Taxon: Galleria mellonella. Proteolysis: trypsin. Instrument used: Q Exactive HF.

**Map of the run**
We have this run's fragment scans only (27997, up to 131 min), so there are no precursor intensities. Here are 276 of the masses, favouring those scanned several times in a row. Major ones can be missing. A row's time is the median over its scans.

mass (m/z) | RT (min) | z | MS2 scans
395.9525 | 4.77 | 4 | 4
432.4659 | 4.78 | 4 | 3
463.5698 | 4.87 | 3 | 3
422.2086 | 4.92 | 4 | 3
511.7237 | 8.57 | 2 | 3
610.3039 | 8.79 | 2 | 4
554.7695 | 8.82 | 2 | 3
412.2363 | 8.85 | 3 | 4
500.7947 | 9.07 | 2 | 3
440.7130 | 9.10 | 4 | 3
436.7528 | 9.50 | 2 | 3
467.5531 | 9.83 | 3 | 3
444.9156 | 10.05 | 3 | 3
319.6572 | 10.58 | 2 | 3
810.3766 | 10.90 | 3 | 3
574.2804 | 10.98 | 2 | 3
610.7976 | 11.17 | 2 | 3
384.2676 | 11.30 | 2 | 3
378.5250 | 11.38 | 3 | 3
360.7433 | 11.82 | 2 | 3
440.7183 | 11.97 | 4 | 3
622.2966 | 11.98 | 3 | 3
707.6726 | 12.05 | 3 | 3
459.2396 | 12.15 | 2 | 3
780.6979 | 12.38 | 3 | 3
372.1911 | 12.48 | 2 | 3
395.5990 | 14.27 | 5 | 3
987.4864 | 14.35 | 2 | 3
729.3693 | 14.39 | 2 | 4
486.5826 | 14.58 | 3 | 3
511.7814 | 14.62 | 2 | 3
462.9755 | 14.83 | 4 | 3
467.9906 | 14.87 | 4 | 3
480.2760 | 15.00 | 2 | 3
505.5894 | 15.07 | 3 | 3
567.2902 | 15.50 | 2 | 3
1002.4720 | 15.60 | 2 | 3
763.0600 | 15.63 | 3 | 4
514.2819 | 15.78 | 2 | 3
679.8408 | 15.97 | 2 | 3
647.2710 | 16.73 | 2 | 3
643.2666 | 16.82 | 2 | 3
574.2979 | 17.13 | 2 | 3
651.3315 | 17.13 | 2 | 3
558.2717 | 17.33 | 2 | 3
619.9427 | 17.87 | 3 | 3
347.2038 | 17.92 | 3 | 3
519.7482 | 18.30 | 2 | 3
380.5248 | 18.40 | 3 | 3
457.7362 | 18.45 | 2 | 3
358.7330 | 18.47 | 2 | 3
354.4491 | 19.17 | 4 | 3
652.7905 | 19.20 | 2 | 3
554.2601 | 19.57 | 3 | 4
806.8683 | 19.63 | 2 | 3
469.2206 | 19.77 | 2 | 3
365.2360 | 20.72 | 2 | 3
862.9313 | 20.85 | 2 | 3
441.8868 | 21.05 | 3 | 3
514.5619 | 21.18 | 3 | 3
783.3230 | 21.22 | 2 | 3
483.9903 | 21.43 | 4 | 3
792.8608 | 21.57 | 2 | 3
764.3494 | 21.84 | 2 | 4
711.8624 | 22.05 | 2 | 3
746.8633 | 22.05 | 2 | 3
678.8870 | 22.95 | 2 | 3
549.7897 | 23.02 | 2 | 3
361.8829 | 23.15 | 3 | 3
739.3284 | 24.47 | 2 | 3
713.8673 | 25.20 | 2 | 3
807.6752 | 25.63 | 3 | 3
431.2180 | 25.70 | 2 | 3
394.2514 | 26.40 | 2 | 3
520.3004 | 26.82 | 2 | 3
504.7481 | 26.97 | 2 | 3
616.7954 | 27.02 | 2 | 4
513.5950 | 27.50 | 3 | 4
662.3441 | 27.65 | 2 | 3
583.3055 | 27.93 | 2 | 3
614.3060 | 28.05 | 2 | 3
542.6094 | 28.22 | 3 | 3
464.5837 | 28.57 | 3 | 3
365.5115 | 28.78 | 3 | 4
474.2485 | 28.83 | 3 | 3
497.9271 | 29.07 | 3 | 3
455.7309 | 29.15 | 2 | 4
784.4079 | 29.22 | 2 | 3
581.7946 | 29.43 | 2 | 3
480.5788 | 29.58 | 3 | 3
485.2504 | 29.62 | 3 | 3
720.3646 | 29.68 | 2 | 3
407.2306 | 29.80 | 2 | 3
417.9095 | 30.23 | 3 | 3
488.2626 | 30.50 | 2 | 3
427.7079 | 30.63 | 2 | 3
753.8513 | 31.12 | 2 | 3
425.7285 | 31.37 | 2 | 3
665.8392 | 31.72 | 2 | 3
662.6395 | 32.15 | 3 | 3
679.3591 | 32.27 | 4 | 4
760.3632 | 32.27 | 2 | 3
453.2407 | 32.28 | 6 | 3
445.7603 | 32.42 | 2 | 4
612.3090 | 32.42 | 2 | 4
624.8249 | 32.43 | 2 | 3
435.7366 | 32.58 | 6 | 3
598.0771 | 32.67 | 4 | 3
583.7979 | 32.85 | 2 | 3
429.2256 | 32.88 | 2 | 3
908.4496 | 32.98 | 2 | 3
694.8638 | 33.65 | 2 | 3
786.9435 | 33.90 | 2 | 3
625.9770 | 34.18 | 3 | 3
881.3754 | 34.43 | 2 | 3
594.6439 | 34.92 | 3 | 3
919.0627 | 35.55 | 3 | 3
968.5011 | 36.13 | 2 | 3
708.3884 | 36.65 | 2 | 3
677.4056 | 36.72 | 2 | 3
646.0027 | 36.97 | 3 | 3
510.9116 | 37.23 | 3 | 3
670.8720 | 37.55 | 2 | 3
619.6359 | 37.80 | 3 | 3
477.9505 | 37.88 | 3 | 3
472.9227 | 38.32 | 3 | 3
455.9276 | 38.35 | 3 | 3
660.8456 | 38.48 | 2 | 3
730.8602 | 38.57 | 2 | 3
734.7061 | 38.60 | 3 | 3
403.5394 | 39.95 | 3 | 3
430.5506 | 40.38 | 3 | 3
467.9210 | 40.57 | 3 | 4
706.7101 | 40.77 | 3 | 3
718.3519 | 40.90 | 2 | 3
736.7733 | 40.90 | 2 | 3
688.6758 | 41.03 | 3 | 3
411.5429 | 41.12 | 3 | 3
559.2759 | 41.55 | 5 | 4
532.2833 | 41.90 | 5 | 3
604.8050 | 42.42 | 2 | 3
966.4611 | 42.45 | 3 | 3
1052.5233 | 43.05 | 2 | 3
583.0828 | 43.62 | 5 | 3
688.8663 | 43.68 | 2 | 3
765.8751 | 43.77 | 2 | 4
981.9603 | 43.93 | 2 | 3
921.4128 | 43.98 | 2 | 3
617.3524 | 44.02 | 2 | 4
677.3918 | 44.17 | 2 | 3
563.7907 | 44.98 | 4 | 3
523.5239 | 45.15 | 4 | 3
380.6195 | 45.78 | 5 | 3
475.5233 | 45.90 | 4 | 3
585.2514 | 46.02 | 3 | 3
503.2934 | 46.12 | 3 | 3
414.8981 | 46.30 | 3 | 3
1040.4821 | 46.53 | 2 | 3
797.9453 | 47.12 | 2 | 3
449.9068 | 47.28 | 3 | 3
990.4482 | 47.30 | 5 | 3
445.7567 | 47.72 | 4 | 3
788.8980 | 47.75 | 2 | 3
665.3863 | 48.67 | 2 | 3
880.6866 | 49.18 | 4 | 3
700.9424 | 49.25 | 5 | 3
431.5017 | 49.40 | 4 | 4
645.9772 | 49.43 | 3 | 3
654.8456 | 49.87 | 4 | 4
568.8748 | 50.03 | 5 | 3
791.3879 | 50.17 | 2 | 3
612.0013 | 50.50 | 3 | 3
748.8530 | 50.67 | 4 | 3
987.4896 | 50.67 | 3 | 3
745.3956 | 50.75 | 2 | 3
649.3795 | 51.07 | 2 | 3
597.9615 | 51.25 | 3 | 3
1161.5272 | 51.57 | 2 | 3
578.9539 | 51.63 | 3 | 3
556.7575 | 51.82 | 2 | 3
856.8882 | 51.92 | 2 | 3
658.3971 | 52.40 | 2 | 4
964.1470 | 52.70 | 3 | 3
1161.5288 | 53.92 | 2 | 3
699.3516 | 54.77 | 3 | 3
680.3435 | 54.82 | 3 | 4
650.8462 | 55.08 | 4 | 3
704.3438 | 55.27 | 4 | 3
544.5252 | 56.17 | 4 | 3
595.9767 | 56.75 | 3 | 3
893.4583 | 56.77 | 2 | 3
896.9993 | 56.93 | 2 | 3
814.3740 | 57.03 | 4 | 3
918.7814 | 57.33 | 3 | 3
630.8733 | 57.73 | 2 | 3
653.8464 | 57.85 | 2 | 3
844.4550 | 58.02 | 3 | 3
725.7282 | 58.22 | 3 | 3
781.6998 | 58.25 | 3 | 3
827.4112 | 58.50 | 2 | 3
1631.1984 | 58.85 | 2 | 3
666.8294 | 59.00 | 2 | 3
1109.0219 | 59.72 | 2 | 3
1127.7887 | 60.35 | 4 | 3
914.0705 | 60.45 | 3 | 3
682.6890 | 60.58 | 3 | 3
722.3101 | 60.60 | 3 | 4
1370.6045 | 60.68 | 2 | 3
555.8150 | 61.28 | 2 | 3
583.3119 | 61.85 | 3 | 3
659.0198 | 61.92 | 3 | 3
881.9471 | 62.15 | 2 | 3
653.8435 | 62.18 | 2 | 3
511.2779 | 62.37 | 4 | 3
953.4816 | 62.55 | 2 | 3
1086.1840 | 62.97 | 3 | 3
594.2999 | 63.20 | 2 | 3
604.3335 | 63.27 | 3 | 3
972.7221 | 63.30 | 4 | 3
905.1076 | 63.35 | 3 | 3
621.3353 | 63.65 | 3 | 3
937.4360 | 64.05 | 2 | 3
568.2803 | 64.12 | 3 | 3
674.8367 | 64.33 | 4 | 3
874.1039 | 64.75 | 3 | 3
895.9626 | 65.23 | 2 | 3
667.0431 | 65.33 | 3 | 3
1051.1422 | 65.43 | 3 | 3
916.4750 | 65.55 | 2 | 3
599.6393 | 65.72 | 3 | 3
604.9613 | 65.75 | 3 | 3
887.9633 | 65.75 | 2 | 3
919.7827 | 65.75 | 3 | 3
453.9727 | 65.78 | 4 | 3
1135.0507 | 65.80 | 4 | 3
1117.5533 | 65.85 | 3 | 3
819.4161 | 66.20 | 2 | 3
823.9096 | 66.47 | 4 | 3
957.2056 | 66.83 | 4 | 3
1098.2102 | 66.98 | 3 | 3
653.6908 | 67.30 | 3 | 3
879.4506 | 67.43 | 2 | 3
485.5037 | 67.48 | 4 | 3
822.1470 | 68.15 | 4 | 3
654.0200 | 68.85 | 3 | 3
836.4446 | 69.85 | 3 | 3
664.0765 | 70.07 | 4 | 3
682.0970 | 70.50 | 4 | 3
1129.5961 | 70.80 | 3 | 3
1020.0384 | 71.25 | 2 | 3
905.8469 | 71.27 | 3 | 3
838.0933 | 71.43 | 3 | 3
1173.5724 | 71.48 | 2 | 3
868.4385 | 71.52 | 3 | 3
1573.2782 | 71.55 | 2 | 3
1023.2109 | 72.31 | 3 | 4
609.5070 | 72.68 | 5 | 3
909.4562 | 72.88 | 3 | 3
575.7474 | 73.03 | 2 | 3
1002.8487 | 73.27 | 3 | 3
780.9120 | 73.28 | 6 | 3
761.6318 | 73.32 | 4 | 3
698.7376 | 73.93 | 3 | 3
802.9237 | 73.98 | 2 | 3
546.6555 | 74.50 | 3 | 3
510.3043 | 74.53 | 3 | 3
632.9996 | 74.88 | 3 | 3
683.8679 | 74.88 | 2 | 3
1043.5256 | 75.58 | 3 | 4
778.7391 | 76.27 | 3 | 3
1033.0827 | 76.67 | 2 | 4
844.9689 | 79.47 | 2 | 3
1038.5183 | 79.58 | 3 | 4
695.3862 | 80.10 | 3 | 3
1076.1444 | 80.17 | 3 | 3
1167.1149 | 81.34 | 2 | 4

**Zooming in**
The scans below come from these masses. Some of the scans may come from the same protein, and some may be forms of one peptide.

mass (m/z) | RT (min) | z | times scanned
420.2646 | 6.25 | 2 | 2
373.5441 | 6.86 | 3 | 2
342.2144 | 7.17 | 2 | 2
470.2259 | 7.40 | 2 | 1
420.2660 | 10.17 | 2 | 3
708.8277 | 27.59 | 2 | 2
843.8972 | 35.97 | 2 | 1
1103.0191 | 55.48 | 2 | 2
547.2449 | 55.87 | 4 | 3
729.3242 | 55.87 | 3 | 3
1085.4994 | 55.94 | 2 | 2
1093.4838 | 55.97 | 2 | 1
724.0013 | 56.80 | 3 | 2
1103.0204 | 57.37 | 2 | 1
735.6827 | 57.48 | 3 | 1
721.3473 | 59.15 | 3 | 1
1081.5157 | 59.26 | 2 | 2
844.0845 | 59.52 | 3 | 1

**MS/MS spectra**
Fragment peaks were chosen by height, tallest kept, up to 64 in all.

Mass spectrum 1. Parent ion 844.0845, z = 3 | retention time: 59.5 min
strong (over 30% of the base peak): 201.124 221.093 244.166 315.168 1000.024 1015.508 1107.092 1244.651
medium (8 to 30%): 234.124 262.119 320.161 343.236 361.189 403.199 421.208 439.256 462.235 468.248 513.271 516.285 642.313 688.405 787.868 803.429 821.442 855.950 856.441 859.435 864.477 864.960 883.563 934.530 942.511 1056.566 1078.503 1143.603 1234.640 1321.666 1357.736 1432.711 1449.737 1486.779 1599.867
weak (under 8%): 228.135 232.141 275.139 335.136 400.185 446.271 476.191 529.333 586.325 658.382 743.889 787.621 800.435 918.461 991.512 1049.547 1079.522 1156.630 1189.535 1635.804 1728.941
Explained peaks: 244.166 = y2 +PK, 343.236 = y3 +V, 529.333 = y4 +K(cm), 658.382 = y5 +E, 821.442 = y6 +Y, 934.530 = y7 +L, 1049.547 = y8 +D, 1234.640 = y10 +NA, 1321.666 = y11 +S, 1449.737 = y12 +Q, 1635.804 = y13 +W, 201.124 = b2 +SI, 315.168 = b3 +N, 462.235 = b4 +F, 803.429 = y6-H2O, 1432.711 = y12-NH3, 335.136 = internal GNY, 361.189 = internal NFV
Best candidate: SINFVGNYWQSNADLYEK(cm)VPK (75%)

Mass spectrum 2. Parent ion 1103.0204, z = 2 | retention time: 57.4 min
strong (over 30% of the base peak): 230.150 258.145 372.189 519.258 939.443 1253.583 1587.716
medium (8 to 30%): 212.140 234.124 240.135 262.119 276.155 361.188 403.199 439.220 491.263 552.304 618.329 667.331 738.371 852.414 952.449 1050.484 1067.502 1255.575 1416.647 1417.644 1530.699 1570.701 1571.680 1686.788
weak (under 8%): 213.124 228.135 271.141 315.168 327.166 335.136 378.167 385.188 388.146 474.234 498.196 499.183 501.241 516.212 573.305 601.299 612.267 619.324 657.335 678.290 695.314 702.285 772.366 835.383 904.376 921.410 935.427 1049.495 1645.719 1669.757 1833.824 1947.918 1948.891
Explained peaks: 276.155 = y2 +EK, 439.220 = y3 +Y, 552.304 = y4 +L, 667.331 = y5 +D, 738.371 = y6 +A, 852.414 = y7 +N, 939.443 = y8 +S, 1067.502 = y9 +Q, 1253.583 = y10 +W, 1416.647 = y11 +Y, 1530.699 = y12 +N, 1587.716 = y13 +G, 1686.788 = y14 +V, 258.145 = b2 +(cam)-SI, 372.189 = b3 +N, 519.258 = b4 +F, 618.329 = b5 +V, 952.449 = b8 +GNY, 835.383 = y7-NH3, 1049.495 = y9-H2O, 1050.484 = y9-NH3, 1570.701 = y13-NH3, 1669.757 = y14-NH3, 240.135 = b2-H2O, 601.299 = b5-NH3, 657.335 = b6-H2O, 772.366 = b7-NH3, 935.427 = b8-NH3, 230.150 = a2, 491.263 = a4, 228.135 = internal IN, 234.124 = internal NF-CO, 262.119 = internal NF, 271.141 = internal VGN, 335.136 = internal GNY, 361.188 = internal NFV, 388.146 = internal SNAD, 1417.644 = y11 M+1
Best candidate: (cam)-SINFVGNYWQSNADLYEK (55%)

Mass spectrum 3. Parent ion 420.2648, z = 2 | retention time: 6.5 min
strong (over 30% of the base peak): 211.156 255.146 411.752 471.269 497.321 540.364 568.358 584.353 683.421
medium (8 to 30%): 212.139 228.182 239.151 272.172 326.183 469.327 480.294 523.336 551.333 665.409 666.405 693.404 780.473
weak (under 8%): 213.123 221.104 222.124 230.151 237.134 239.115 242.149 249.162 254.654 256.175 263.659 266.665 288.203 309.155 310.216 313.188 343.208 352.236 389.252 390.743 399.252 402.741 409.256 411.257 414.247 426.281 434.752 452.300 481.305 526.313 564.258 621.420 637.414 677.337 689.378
Explained peaks: 272.172 = y2 +PR, 343.208 = y3 +A, 414.247 = y4 +A, 471.269 = y5 +G, 584.353 = y6 +L, 683.421 = y7 +V, 256.175 = b2 +RV, 426.281 = b4 +LG, 497.321 = b5 +A, 249.162 = b5++, 568.358 = b6 +A, 665.409 = b7 +P, 255.146 = y2-NH3, 326.183 = y3-NH3, 239.151 = b2-NH3, 352.236 = b3-NH3, 409.256 = b4-NH3, 480.294 = b5-NH3, 551.333 = b6-NH3, 228.182 = a2, 469.327 = a5, 540.364 = a6, 637.414 = a7, 411.257 = precursor-H2O++, 411.752 = precursor-NH3++, 242.149 = internal LGA, 313.188 = internal LGAA
Best candidate: RVLGAAPR (99%)

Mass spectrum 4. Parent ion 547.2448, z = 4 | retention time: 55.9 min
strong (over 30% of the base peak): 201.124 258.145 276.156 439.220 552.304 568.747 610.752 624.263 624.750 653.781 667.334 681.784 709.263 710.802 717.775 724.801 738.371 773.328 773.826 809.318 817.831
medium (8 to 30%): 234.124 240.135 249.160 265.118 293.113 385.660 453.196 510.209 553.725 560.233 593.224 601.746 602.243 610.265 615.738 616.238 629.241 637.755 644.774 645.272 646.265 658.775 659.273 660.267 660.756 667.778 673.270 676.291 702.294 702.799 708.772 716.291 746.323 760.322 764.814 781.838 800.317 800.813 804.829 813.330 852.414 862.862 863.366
Explained peaks: nothing assigned
Best candidate: unassigned

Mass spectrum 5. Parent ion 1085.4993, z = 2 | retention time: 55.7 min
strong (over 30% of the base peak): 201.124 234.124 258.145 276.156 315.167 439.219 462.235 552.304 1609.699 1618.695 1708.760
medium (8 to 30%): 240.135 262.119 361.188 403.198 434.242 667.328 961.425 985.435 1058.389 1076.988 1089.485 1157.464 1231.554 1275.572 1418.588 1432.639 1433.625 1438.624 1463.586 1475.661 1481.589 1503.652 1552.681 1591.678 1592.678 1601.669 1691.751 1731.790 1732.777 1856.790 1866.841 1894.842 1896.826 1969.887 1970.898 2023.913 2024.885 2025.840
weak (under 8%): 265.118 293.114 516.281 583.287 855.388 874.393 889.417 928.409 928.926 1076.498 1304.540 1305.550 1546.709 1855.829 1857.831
Explained peaks: nothing assigned
Best candidate: no peptide assigned

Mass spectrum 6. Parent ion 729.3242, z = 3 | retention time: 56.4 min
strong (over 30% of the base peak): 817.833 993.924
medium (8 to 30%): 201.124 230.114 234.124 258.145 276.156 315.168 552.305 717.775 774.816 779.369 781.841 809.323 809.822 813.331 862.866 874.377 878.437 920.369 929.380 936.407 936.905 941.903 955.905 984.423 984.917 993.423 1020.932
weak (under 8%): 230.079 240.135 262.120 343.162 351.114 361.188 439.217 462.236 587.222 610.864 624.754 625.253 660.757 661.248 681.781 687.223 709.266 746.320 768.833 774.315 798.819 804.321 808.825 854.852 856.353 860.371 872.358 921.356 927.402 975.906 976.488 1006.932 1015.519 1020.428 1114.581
Explained peaks: 276.156 = y2 +EK, 439.217 = y3 +Y, 552.305 = y4 +L, 813.331 = y13++, 862.866 = y14++ +V, 936.407 = y15++ +F, 993.423 = y16++ +N, 201.124 = b2 +SI, 315.168 = b3 +N, 462.236 = b4 +F, 258.145 = y2-H2O, 804.321 = y13-H2O++, 927.402 = y15-H2O++, 984.423 = y16-H2O++, 984.917 = y16-NH3++, 361.188 = internal NFV, 936.905 = y15++ M+1, 993.924 = y16++ M+1
Best candidate: SINFVGNYWQSNADLYEK + a calcium ion in place of two protons (+37.947 Da) (site open) (40%)

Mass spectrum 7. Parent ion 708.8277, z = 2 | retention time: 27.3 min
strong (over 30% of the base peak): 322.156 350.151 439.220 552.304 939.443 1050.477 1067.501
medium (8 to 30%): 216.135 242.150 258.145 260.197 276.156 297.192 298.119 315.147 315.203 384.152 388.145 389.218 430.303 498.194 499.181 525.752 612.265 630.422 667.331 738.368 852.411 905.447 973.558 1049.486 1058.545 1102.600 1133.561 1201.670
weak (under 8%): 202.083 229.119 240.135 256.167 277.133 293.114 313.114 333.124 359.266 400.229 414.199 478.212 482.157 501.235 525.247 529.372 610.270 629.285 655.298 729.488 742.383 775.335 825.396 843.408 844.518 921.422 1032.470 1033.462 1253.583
Explained peaks: 276.156 = y2 +EK, 439.220 = y3 +Y, 552.304 = y4 +L, 667.331 = y5 +D, 738.368 = y6 +A, 852.411 = y7 +N, 939.443 = y8 +S, 1067.501 = y9 +Q, 1253.583 = y10 +W, 350.151 = b2 +YW, 478.212 = b3 +Q, 258.145 = y2-H2O, 1049.486 = y9-H2O, 1050.477 = y9-NH3, 525.247 = y9-H2O++, 322.156 = a2, 202.083 = internal SN, 229.119 = internal DL, 293.114 = internal YE, 315.147 = internal WQ, 388.145 = internal SNAD, 414.199 = internal NADL, 525.752 = y9-H2O++ M+1
Best candidate: YWQSNADLYEK (99%)

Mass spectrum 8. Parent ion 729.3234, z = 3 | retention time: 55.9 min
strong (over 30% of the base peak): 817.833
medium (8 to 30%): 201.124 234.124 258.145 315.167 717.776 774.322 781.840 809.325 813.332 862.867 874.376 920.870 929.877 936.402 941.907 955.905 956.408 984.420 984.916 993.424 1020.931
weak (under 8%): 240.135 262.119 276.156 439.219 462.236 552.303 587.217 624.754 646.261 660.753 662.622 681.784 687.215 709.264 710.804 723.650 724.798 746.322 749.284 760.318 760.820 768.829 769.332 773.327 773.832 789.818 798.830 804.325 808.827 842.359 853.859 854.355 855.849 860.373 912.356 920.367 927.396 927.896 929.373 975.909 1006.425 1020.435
Explained peaks: 276.156 = y2 +EK, 439.219 = y3 +Y, 552.303 = y4 +L, 813.332 = y13++, 862.867 = y14++ +V, 936.402 = y15++ +F, 993.424 = y16++ +N, 662.622 = y16+++, 201.124 = b2 +SI, 315.167 = b3 +N, 462.236 = b4 +F, 258.145 = y2-H2O, 804.325 = y13-H2O++, 853.859 = y14-H2O++, 854.355 = y14-NH3++, 927.396 = y15-H2O++, 927.896 = y15-NH3++, 984.420 = y16-H2O++, 984.916 = y16-NH3++, 723.650 = precursor-NH3+++
Best candidate: SINFVGNYWQSNADLYEK and a calcium ion in place of two protons (+37.947 Da), position not fixed by the fragments (40%)

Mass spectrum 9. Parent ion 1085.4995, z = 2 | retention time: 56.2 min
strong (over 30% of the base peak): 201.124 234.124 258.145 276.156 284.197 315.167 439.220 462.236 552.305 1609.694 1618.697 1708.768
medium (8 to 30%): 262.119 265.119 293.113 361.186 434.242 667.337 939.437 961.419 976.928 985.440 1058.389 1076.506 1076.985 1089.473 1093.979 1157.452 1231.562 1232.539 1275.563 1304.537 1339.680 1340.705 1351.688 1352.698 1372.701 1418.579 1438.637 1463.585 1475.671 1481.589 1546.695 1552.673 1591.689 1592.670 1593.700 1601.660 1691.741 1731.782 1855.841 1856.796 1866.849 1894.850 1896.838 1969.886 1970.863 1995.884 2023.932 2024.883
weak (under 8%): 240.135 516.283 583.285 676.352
Explained peaks: nothing assigned
Best candidate: no reliable match

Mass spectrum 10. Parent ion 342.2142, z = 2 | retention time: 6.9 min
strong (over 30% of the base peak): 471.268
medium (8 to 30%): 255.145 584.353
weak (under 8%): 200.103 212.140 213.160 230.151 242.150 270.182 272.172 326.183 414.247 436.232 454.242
Relative to scan 3, the neutral mass is about 156.10 Da lighter. The peaks in common include that scan's y2, y4, y5 and y6. Shifted by that mass: that scan's b4 to 270.182 (b3 here).
Explained peaks: 272.172 = y2 +PR, 414.247 = y4 +AA, 471.268 = y5 +G, 584.353 = y6 +L, 213.160 = b2 +VL, 270.182 = b3 +G, 255.145 = y2-NH3, 326.183 = y3-NH3, 454.242 = y5-NH3, 200.103 = internal GAA, 242.150 = internal LGA
Best candidate: VLGAAPR (99%)

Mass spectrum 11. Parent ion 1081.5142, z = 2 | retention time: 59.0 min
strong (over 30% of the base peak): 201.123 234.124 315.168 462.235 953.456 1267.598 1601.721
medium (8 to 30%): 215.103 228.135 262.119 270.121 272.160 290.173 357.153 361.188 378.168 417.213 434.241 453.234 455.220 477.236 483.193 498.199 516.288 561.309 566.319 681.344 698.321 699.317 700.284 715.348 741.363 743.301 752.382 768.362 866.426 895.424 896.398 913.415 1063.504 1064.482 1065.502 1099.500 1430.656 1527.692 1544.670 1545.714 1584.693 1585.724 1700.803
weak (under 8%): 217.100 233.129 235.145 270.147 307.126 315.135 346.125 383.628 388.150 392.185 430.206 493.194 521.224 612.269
Explained peaks: 290.173 = y2 +E(me)K, 453.234 = y3 +Y, 566.319 = y4 +L, 681.344 = y5 +D, 752.382 = y6 +A, 866.426 = y7 +N, 953.456 = y8 +S, 1267.598 = y10 +WQ, 1430.656 = y11 +Y, 1601.721 = y13 +GN, 1700.803 = y14 +V, 201.123 = b2 +SI, 315.168 = b3 +N, 462.235 = b4 +F, 561.309 = b5 +V, 895.424 = b8 +GNY, 272.160 = y2-H2O, 1527.692 = y12-NH3, 1584.693 = y13-NH3, 715.348 = b7-NH3, 1063.504 = b9-H2O, 1064.482 = b9-NH3, 434.241 = a4, 228.135 = internal IN, 234.124 = internal NF-CO, 262.119 = internal NF, 361.188 = internal NFV
Best candidate: SINFVGNYWQSNADLYE(me)K (90%)

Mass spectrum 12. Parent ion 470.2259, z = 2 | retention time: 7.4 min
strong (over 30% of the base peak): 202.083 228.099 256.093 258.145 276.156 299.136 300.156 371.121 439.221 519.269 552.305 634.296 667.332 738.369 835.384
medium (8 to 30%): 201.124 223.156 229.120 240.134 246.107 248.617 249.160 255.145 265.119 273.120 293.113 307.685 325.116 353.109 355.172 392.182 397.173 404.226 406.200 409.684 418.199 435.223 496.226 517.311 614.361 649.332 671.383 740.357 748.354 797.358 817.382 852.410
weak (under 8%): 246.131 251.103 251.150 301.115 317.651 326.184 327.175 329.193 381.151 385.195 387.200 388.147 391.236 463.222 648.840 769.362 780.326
Against scan 7, the neutral mass is about 477.20 Da lighter. Recurring here: that scan's y2, y3, y4, y5, y6 and y7.
Explained peaks: 276.156 = y2 +EK, 439.221 = y3 +Y, 552.305 = y4 +L, 667.332 = y5 +D, 738.369 = y6 +A, 852.410 = y7 +N, 202.083 = b2 +SN, 273.120 = b3 +A, 388.147 = b4 +D, 258.145 = y2-H2O, 835.384 = y7-NH3, 418.199 = y7-NH3++, 256.093 = b3-NH3, 371.121 = b4-NH3, 201.124 = internal DL-CO, 229.120 = internal DL, 265.119 = internal YE-CO, 293.113 = internal YE, 300.156 = internal ADL, 301.115 = internal NAD, 392.182 = internal DLY, 406.200 = internal LYE, 463.222 = internal ADLY
Best candidate: SNADLYEK (99%)

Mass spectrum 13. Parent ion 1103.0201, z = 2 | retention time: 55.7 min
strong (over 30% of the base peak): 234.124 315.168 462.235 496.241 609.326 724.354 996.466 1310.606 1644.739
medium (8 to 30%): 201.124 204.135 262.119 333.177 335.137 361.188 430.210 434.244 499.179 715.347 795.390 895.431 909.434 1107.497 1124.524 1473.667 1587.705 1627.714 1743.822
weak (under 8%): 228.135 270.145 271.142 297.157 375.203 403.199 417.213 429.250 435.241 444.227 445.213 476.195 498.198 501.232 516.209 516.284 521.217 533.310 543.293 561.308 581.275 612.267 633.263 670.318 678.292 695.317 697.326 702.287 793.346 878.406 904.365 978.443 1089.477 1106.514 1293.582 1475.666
Against scan 11, the neutral mass is about 43.01 Da heavier. The peaks in common include that scan's b2, b3, b4, b5 and b8. Shifted by that mass: that scan's y2 to 333.177, y3 to 496.241, y4 to 609.326, y5 to 724.354, y6 to 795.390.
Explained peaks: 204.135 = y1 +K(cam), 333.177 = y2 +E, 496.241 = y3 +Y, 609.326 = y4 +L, 724.354 = y5 +D, 795.390 = y6 +A, 909.434 = y7 +N, 996.466 = y8 +S, 1124.524 = y9 +Q, 1310.606 = y10 +W, 1473.667 = y11 +Y, 1587.705 = y12 +N, 1644.739 = y13 +G, 201.124 = b2 +SI, 315.168 = b3 +N, 462.235 = b4 +F, 561.308 = b5 +V, 895.431 = b8 +GNY, 1106.514 = y9-H2O, 1107.497 = y9-NH3, 1293.582 = y10-NH3, 1627.714 = y13-NH3, 297.157 = b3-H2O, 444.227 = b4-H2O, 445.213 = b4-NH3, 543.293 = b5-H2O, 715.347 = b7-NH3, 878.406 = b8-NH3, 434.244 = a4, 533.310 = a5, 228.135 = internal IN, 234.124 = internal NF-CO, 262.119 = internal NF, 271.142 = internal VGN, 335.137 = internal GNY, 361.188 = internal NFV, 375.203 = internal INF, 521.217 = internal GNYW
Best candidate: SINFVGNYWQSNADLYEK(cam) (70%); or SINFVGNYWQSNADLYE(cam)K (5%)

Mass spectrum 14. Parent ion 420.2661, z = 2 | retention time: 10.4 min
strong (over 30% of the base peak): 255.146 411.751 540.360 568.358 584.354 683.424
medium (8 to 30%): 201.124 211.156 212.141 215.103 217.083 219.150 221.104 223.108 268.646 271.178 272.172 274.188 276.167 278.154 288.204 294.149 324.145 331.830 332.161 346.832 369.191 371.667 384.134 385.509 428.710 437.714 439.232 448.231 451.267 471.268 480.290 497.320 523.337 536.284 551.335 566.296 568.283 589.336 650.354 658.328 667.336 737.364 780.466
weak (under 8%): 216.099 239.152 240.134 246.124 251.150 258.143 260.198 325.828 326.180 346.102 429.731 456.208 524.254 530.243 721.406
The same precursor as scan 3, but 4 min later. Recurring here: scan 3's b5, b6, y2, y5, y6 and y7.
Explained peaks: 272.172 = y2 +PR, 471.268 = y5 +GAA, 584.354 = y6 +L, 683.424 = y7 +V, 497.320 = b5, 568.358 = b6 +A, 255.146 = y2-NH3, 326.180 = y3-NH3, 239.152 = b2-NH3, 480.290 = b5-NH3, 551.335 = b6-NH3, 276.167 = b6-NH3++, 540.360 = a6, 411.751 = precursor-NH3++, 240.134 = internal AAP
Best candidate: RVLGAAPR (99%)

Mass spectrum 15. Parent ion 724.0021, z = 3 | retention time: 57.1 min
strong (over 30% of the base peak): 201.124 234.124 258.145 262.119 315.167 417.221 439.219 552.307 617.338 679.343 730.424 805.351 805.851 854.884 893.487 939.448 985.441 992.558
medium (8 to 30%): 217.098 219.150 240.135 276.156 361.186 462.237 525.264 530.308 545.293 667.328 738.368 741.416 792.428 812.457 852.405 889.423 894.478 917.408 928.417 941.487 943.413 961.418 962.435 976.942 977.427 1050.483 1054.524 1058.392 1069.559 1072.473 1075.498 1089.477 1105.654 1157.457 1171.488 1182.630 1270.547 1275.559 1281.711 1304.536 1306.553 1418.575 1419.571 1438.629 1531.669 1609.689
Explained peaks: nothing assigned
Best candidate: no reliable match

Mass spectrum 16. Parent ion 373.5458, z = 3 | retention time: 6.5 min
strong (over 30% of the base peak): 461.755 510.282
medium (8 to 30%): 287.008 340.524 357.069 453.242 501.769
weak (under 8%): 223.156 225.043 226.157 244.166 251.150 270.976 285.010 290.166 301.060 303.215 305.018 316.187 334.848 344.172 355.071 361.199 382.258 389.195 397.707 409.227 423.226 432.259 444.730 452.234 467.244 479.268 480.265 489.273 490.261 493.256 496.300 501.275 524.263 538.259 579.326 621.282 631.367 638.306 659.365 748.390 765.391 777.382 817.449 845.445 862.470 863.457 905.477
Explained peaks: 361.199 = y2 +WR, 524.263 = y3 +Y, 638.306 = y4 +N, 397.707 = y5++ +R, 461.755 = y6++ +K, 510.282 = y7++ +P, 340.524 = y7+++, 344.172 = y2-NH3, 621.282 = y4-NH3, 777.382 = y5-NH3, 389.195 = y5-NH3++, 905.477 = y6-NH3, 453.242 = y6-NH3++, 501.769 = y7-NH3++, 226.157 = internal PK, 382.258 = internal PKR, 496.300 = internal PKRN, 659.365 = internal PKRNY, 845.445 = internal PKRNYW
Best candidate: VPKRNYWR (99%)

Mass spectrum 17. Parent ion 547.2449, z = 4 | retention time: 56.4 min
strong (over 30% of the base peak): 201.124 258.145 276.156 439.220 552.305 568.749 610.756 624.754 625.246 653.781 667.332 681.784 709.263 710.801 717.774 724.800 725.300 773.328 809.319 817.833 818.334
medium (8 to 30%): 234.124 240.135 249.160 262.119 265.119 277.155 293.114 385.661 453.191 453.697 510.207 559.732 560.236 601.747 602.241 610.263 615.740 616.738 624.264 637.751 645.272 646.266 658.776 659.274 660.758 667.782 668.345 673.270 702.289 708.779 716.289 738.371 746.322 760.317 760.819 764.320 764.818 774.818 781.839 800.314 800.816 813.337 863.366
Explained peaks: nothing assigned
Best candidate: no peptide assigned

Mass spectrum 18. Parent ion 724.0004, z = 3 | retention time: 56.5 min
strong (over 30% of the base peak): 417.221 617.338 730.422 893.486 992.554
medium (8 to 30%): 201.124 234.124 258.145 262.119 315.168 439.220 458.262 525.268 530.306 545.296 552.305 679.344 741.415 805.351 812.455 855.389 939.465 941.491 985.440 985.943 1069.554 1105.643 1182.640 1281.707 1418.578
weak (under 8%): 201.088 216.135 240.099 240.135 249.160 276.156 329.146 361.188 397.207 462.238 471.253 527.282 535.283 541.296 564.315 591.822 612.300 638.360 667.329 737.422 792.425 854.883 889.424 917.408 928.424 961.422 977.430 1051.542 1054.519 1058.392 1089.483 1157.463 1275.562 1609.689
Against scan 11, this peptide measures about 7.97 Da heavier. Recurring here: scan 11's b2, b3 and b4. Moved by the same mass: scan 11's y8 to 961.422, y10 to 1275.562, y13 to 1609.689.
Explained peaks: 276.156 = y2 +EK, 439.220 = y3 +Y, 552.305 = y4 +L, 961.422 = y8, 1089.483 = y9 +Q, 1275.562 = y10 +W, 1609.689 = y13 +GNY, 805.351 = y13++, 854.883 = y14++ +V, 928.424 = y15++ +F, 985.440 = y16++ +N, 201.124 = b2 +SI, 315.168 = b3 +N, 462.238 = b4 +F, 258.145 = y2-H2O, 535.283 = y4-NH3, 855.389 = y14++ M+1, 985.943 = y16++ M+1
Best candidate: SINFVGNYWQSNADLYEK and a sodium ion in place of a proton (+21.982 Da), position not fixed by the fragments (90%)

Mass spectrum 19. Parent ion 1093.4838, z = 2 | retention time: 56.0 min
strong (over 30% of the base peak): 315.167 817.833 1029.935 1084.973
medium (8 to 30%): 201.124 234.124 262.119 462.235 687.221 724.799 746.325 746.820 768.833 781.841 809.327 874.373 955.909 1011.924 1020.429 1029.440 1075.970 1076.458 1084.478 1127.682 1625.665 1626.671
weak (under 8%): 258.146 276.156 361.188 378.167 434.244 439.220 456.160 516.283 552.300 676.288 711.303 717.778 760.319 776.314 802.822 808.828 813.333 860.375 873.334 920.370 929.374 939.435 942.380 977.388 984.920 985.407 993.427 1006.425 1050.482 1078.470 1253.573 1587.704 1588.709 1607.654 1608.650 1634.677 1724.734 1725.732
Relative to scan 18, this peptide measures about 15.97 Da heavier. Shared peaks include scan 18's b2, b3, b4, y2, y3 and y4. Moved by the same mass, divided by the ion's charge: scan 18's y8 to 977.388, y13 to 1625.665, y13++ to 813.333, y16++ to 993.427.
Explained peaks: 276.156 = y2 +EK, 439.220 = y3 +Y, 552.300 = y4 +L, 776.314 = y6 +AD(ca), 977.388 = y8 +SN, 1625.665 = y13, 813.333 = y13++, 1724.734 = y14 +V, 993.427 = y16++ +NF, 201.124 = b2 +SI, 315.167 = b3 +N, 462.235 = b4 +F, 1634.677 = b14, 258.146 = y2-H2O, 873.334 = y7-NH3, 1607.654 = y13-H2O, 1608.650 = y13-NH3, 984.920 = y16-NH3++, 434.244 = a4, 1084.478 = precursor-H2O++, 1084.973 = precursor-NH3++, 361.188 = internal NFV, 1626.671 = y13 M+1, 1725.732 = y14 M+1
Best candidate: SINFVGNYWQSNADLYEK with a calcium ion in place of two protons (+37.947 Da); the site is not settled (90%)

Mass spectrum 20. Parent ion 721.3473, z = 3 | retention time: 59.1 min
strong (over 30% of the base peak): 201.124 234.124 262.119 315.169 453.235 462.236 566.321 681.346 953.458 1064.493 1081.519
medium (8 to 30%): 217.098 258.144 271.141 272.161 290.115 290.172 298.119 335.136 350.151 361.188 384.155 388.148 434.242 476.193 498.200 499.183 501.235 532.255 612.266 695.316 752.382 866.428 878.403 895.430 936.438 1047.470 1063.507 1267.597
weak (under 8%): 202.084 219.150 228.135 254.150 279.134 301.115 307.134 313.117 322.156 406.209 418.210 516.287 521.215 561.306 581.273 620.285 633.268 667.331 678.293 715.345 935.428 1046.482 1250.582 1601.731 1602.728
Same neutral mass as scan 11, at another charge and at about the same time. The peaks in common include that scan's y3, y4, y5, y6, y7, y8, y10 and y13.
Explained peaks: 290.172 = y2 +E(me)K, 453.235 = y3 +Y, 566.321 = y4 +L, 681.346 = y5 +D, 752.382 = y6 +A, 866.428 = y7 +N, 953.458 = y8 +S, 1267.597 = y10 +WQ, 1601.731 = y13 +GNY, 201.124 = b2 +SI, 315.169 = b3 +N, 462.236 = b4 +F, 561.306 = b5 +V, 895.430 = b8 +GNY, 1081.519 = b9 +W, 272.161 = y2-H2O, 936.438 = y8-NH3, 532.255 = y9-H2O++, 1250.582 = y10-NH3, 878.403 = b8-NH3, 1063.507 = b9-H2O, 1064.493 = b9-NH3, 434.242 = a4, 715.345 = precursor-H2O+++, 202.084 = internal SN, 228.135 = internal IN, 234.124 = internal NF-CO, 262.119 = internal NF, 271.141 = internal VGN, 301.115 = internal NAD, 322.156 = internal YW-CO, 335.136 = internal GNY, 350.151 = internal YW, 361.188 = internal NFV, 388.148 = internal SNAD, 418.210 = internal NFVG, 521.215 = internal GNYW, 1602.728 = y13 M+1
Best candidate: SINFVGNYWQSNADLYE(me)K (90%)

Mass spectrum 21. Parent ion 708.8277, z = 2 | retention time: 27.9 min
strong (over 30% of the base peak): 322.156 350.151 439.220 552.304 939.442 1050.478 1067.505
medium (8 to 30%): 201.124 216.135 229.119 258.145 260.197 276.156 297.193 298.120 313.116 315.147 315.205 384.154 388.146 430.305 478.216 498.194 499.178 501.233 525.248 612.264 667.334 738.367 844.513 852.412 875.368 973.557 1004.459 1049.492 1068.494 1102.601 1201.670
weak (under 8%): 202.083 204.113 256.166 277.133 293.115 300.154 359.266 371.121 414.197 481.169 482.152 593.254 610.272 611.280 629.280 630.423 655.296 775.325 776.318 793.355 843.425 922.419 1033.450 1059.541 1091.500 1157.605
The same precursor as scan 7. Shared peaks include that scan's y2, y3, y4, y5, y6, y7, y8 and y9.
Explained peaks: 276.156 = y2 +EK, 439.220 = y3 +Y, 552.304 = y4 +L, 667.334 = y5 +D, 738.367 = y6 +A, 852.412 = y7 +N, 939.442 = y8 +S, 1067.505 = y9 +Q, 350.151 = b2 +YW, 258.145 = y2-H2O, 922.419 = y8-NH3, 1049.492 = y9-H2O, 1050.478 = y9-NH3, 525.248 = y9-H2O++, 322.156 = a2, 201.124 = internal DL-CO, 202.083 = internal SN, 229.119 = internal DL, 293.115 = internal YE, 300.154 = internal ADL, 315.147 = internal WQ, 388.146 = internal SNAD, 414.197 = internal NADL
Best candidate: YWQSNADLYEK (99%)

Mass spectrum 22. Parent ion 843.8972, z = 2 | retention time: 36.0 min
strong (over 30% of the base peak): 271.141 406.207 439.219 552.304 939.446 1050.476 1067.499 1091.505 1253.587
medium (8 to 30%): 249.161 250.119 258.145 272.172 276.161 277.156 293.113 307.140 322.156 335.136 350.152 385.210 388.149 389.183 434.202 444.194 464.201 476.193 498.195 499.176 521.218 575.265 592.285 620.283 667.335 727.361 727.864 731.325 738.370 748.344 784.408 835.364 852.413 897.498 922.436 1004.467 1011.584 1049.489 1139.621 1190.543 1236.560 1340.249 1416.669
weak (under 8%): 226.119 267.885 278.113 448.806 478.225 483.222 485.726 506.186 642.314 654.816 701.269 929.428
Compared with scan 7, the neutral mass is about 270.14 Da heavier. Recurring here: scan 7's y3, y4, y5, y6, y7, y8, y9 and y10. Shifted by that mass: scan 7's b2 to 620.283 (b5 here), b3 to 748.344 (b6 here).
Explained peaks: 276.161 = y2 +EK, 439.219 = y3 +Y, 552.304 = y4 +L, 667.335 = y5 +D, 738.370 = y6 +A, 852.413 = y7 +N, 939.446 = y8 +S, 1067.499 = y9 +Q, 1253.587 = y10 +W, 271.141 = b3 +VGN, 434.202 = b4 +Y, 620.283 = b5 +W, 748.344 = b6 +Q, 258.145 = y2-H2O, 1049.489 = y9-H2O, 1050.476 = y9-NH3, 1236.560 = y10-NH3, 731.325 = b6-NH3, 406.207 = a4, 249.161 = internal LY-CO, 250.119 = internal NY-CO, 277.156 = internal LY, 278.113 = internal NY, 293.113 = internal YE, 322.156 = internal YW-CO, 335.136 = internal GNY, 350.152 = internal YW, 388.149 = internal SNAD, 521.218 = internal GNYW
Best candidate: VGNYWQSNADLYEK (99%)

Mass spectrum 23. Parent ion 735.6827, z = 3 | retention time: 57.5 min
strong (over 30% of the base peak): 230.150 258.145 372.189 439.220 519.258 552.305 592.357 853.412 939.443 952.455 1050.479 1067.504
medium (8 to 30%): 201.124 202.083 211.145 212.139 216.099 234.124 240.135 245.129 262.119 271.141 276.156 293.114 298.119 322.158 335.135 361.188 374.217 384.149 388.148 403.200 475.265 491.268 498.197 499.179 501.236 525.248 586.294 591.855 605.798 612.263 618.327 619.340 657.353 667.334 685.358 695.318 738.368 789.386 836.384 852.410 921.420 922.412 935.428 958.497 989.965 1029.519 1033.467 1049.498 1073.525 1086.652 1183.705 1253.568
Relative to scan 19, the neutral mass is about 19.07 Da heavier. Shared peaks include scan 19's y2, y3 and y4.
Explained peaks: 276.156 = y2 +EK, 439.220 = y3 +Y, 552.305 = y4 +L, 667.334 = y5 +D, 738.368 = y6 +A, 852.410 = y7 +N, 939.443 = y8 +S, 1067.504 = y9 +Q, 258.145 = b2 +(cam)-SI, 372.189 = b3 +N, 519.258 = b4 +F, 618.327 = b5 +V, 789.386 = b7 +GN, 952.455 = b8 +Y, 922.412 = y8-NH3, 1049.498 = y9-H2O, 1050.479 = y9-NH3, 525.248 = y9-H2O++, 240.135 = b2-H2O, 935.428 = b8-NH3, 230.150 = a2, 202.083 = internal SN, 216.099 = internal QS, 234.124 = internal NF-CO, 262.119 = internal NF, 271.141 = internal VGN, 293.114 = internal YE, 335.135 = internal GNY, 361.188 = internal NFV, 388.148 = internal SNAD
Best candidate: (cam)-SINFVGNYWQSNADLYEK (70%)

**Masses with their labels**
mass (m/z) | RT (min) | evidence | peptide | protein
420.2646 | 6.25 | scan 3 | RVLGAAPR | LOC113516268
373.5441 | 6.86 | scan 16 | VPKRNYWR | LOC113516268
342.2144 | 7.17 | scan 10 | VLGAAPR | LOC113516268
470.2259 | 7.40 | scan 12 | SNADLYEK | LOC113516268
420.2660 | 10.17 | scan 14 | RVLGAAPR | LOC113516268
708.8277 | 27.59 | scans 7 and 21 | YWQSNADLYEK | LOC113516268
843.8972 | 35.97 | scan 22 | VGNYWQSNADLYEK | LOC113516268
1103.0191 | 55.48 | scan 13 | SINFVGNYWQSNADLYEK(cam) (uncertain) | LOC113516268, if the peptide is right
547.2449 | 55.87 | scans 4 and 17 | unassigned | -
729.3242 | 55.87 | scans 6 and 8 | SINFVGNYWQSNADLYEK, carrying a calcium ion in place of two protons (+37.947 Da) at an undetermined site (only a guess) | LOC113516268, if the peptide is right
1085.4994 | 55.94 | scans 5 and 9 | unassigned | -
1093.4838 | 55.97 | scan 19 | SINFVGNYWQSNADLYEK plus a calcium ion in place of two protons (+37.947 Da), site not determined | LOC113516268
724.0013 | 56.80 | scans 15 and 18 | SINFVGNYWQSNADLYEK with a sodium ion in place of a proton (+21.982 Da); the site is not settled | LOC113516268
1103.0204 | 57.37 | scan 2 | (cam)-SINFVGNYWQSNADLYEK (uncertain) | LOC113516268, if the peptide is right
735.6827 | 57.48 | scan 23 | (cam)-SINFVGNYWQSNADLYEK (uncertain) | LOC113516268, if the peptide is right
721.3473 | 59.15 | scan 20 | SINFVGNYWQSNADLYE(me)K | LOC113516268
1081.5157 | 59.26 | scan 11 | SINFVGNYWQSNADLYE(me)K | LOC113516268
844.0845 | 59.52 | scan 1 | SINFVGNYWQSNADLYEK(cm)VPK (uncertain) | LOC113516268, if the peptide is right

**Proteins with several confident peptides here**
- Scans 3, 7, 10, 11, 12, 14, 16, 18, 19, 20, 21 and 22: 7 peptides of Arylphorin (LOC113516268, Q24995). These scans cover residues 364-389 and 397-404 of its 702 residues. Scans 1, 2, 6, 8, 13 and 23 may belong here too.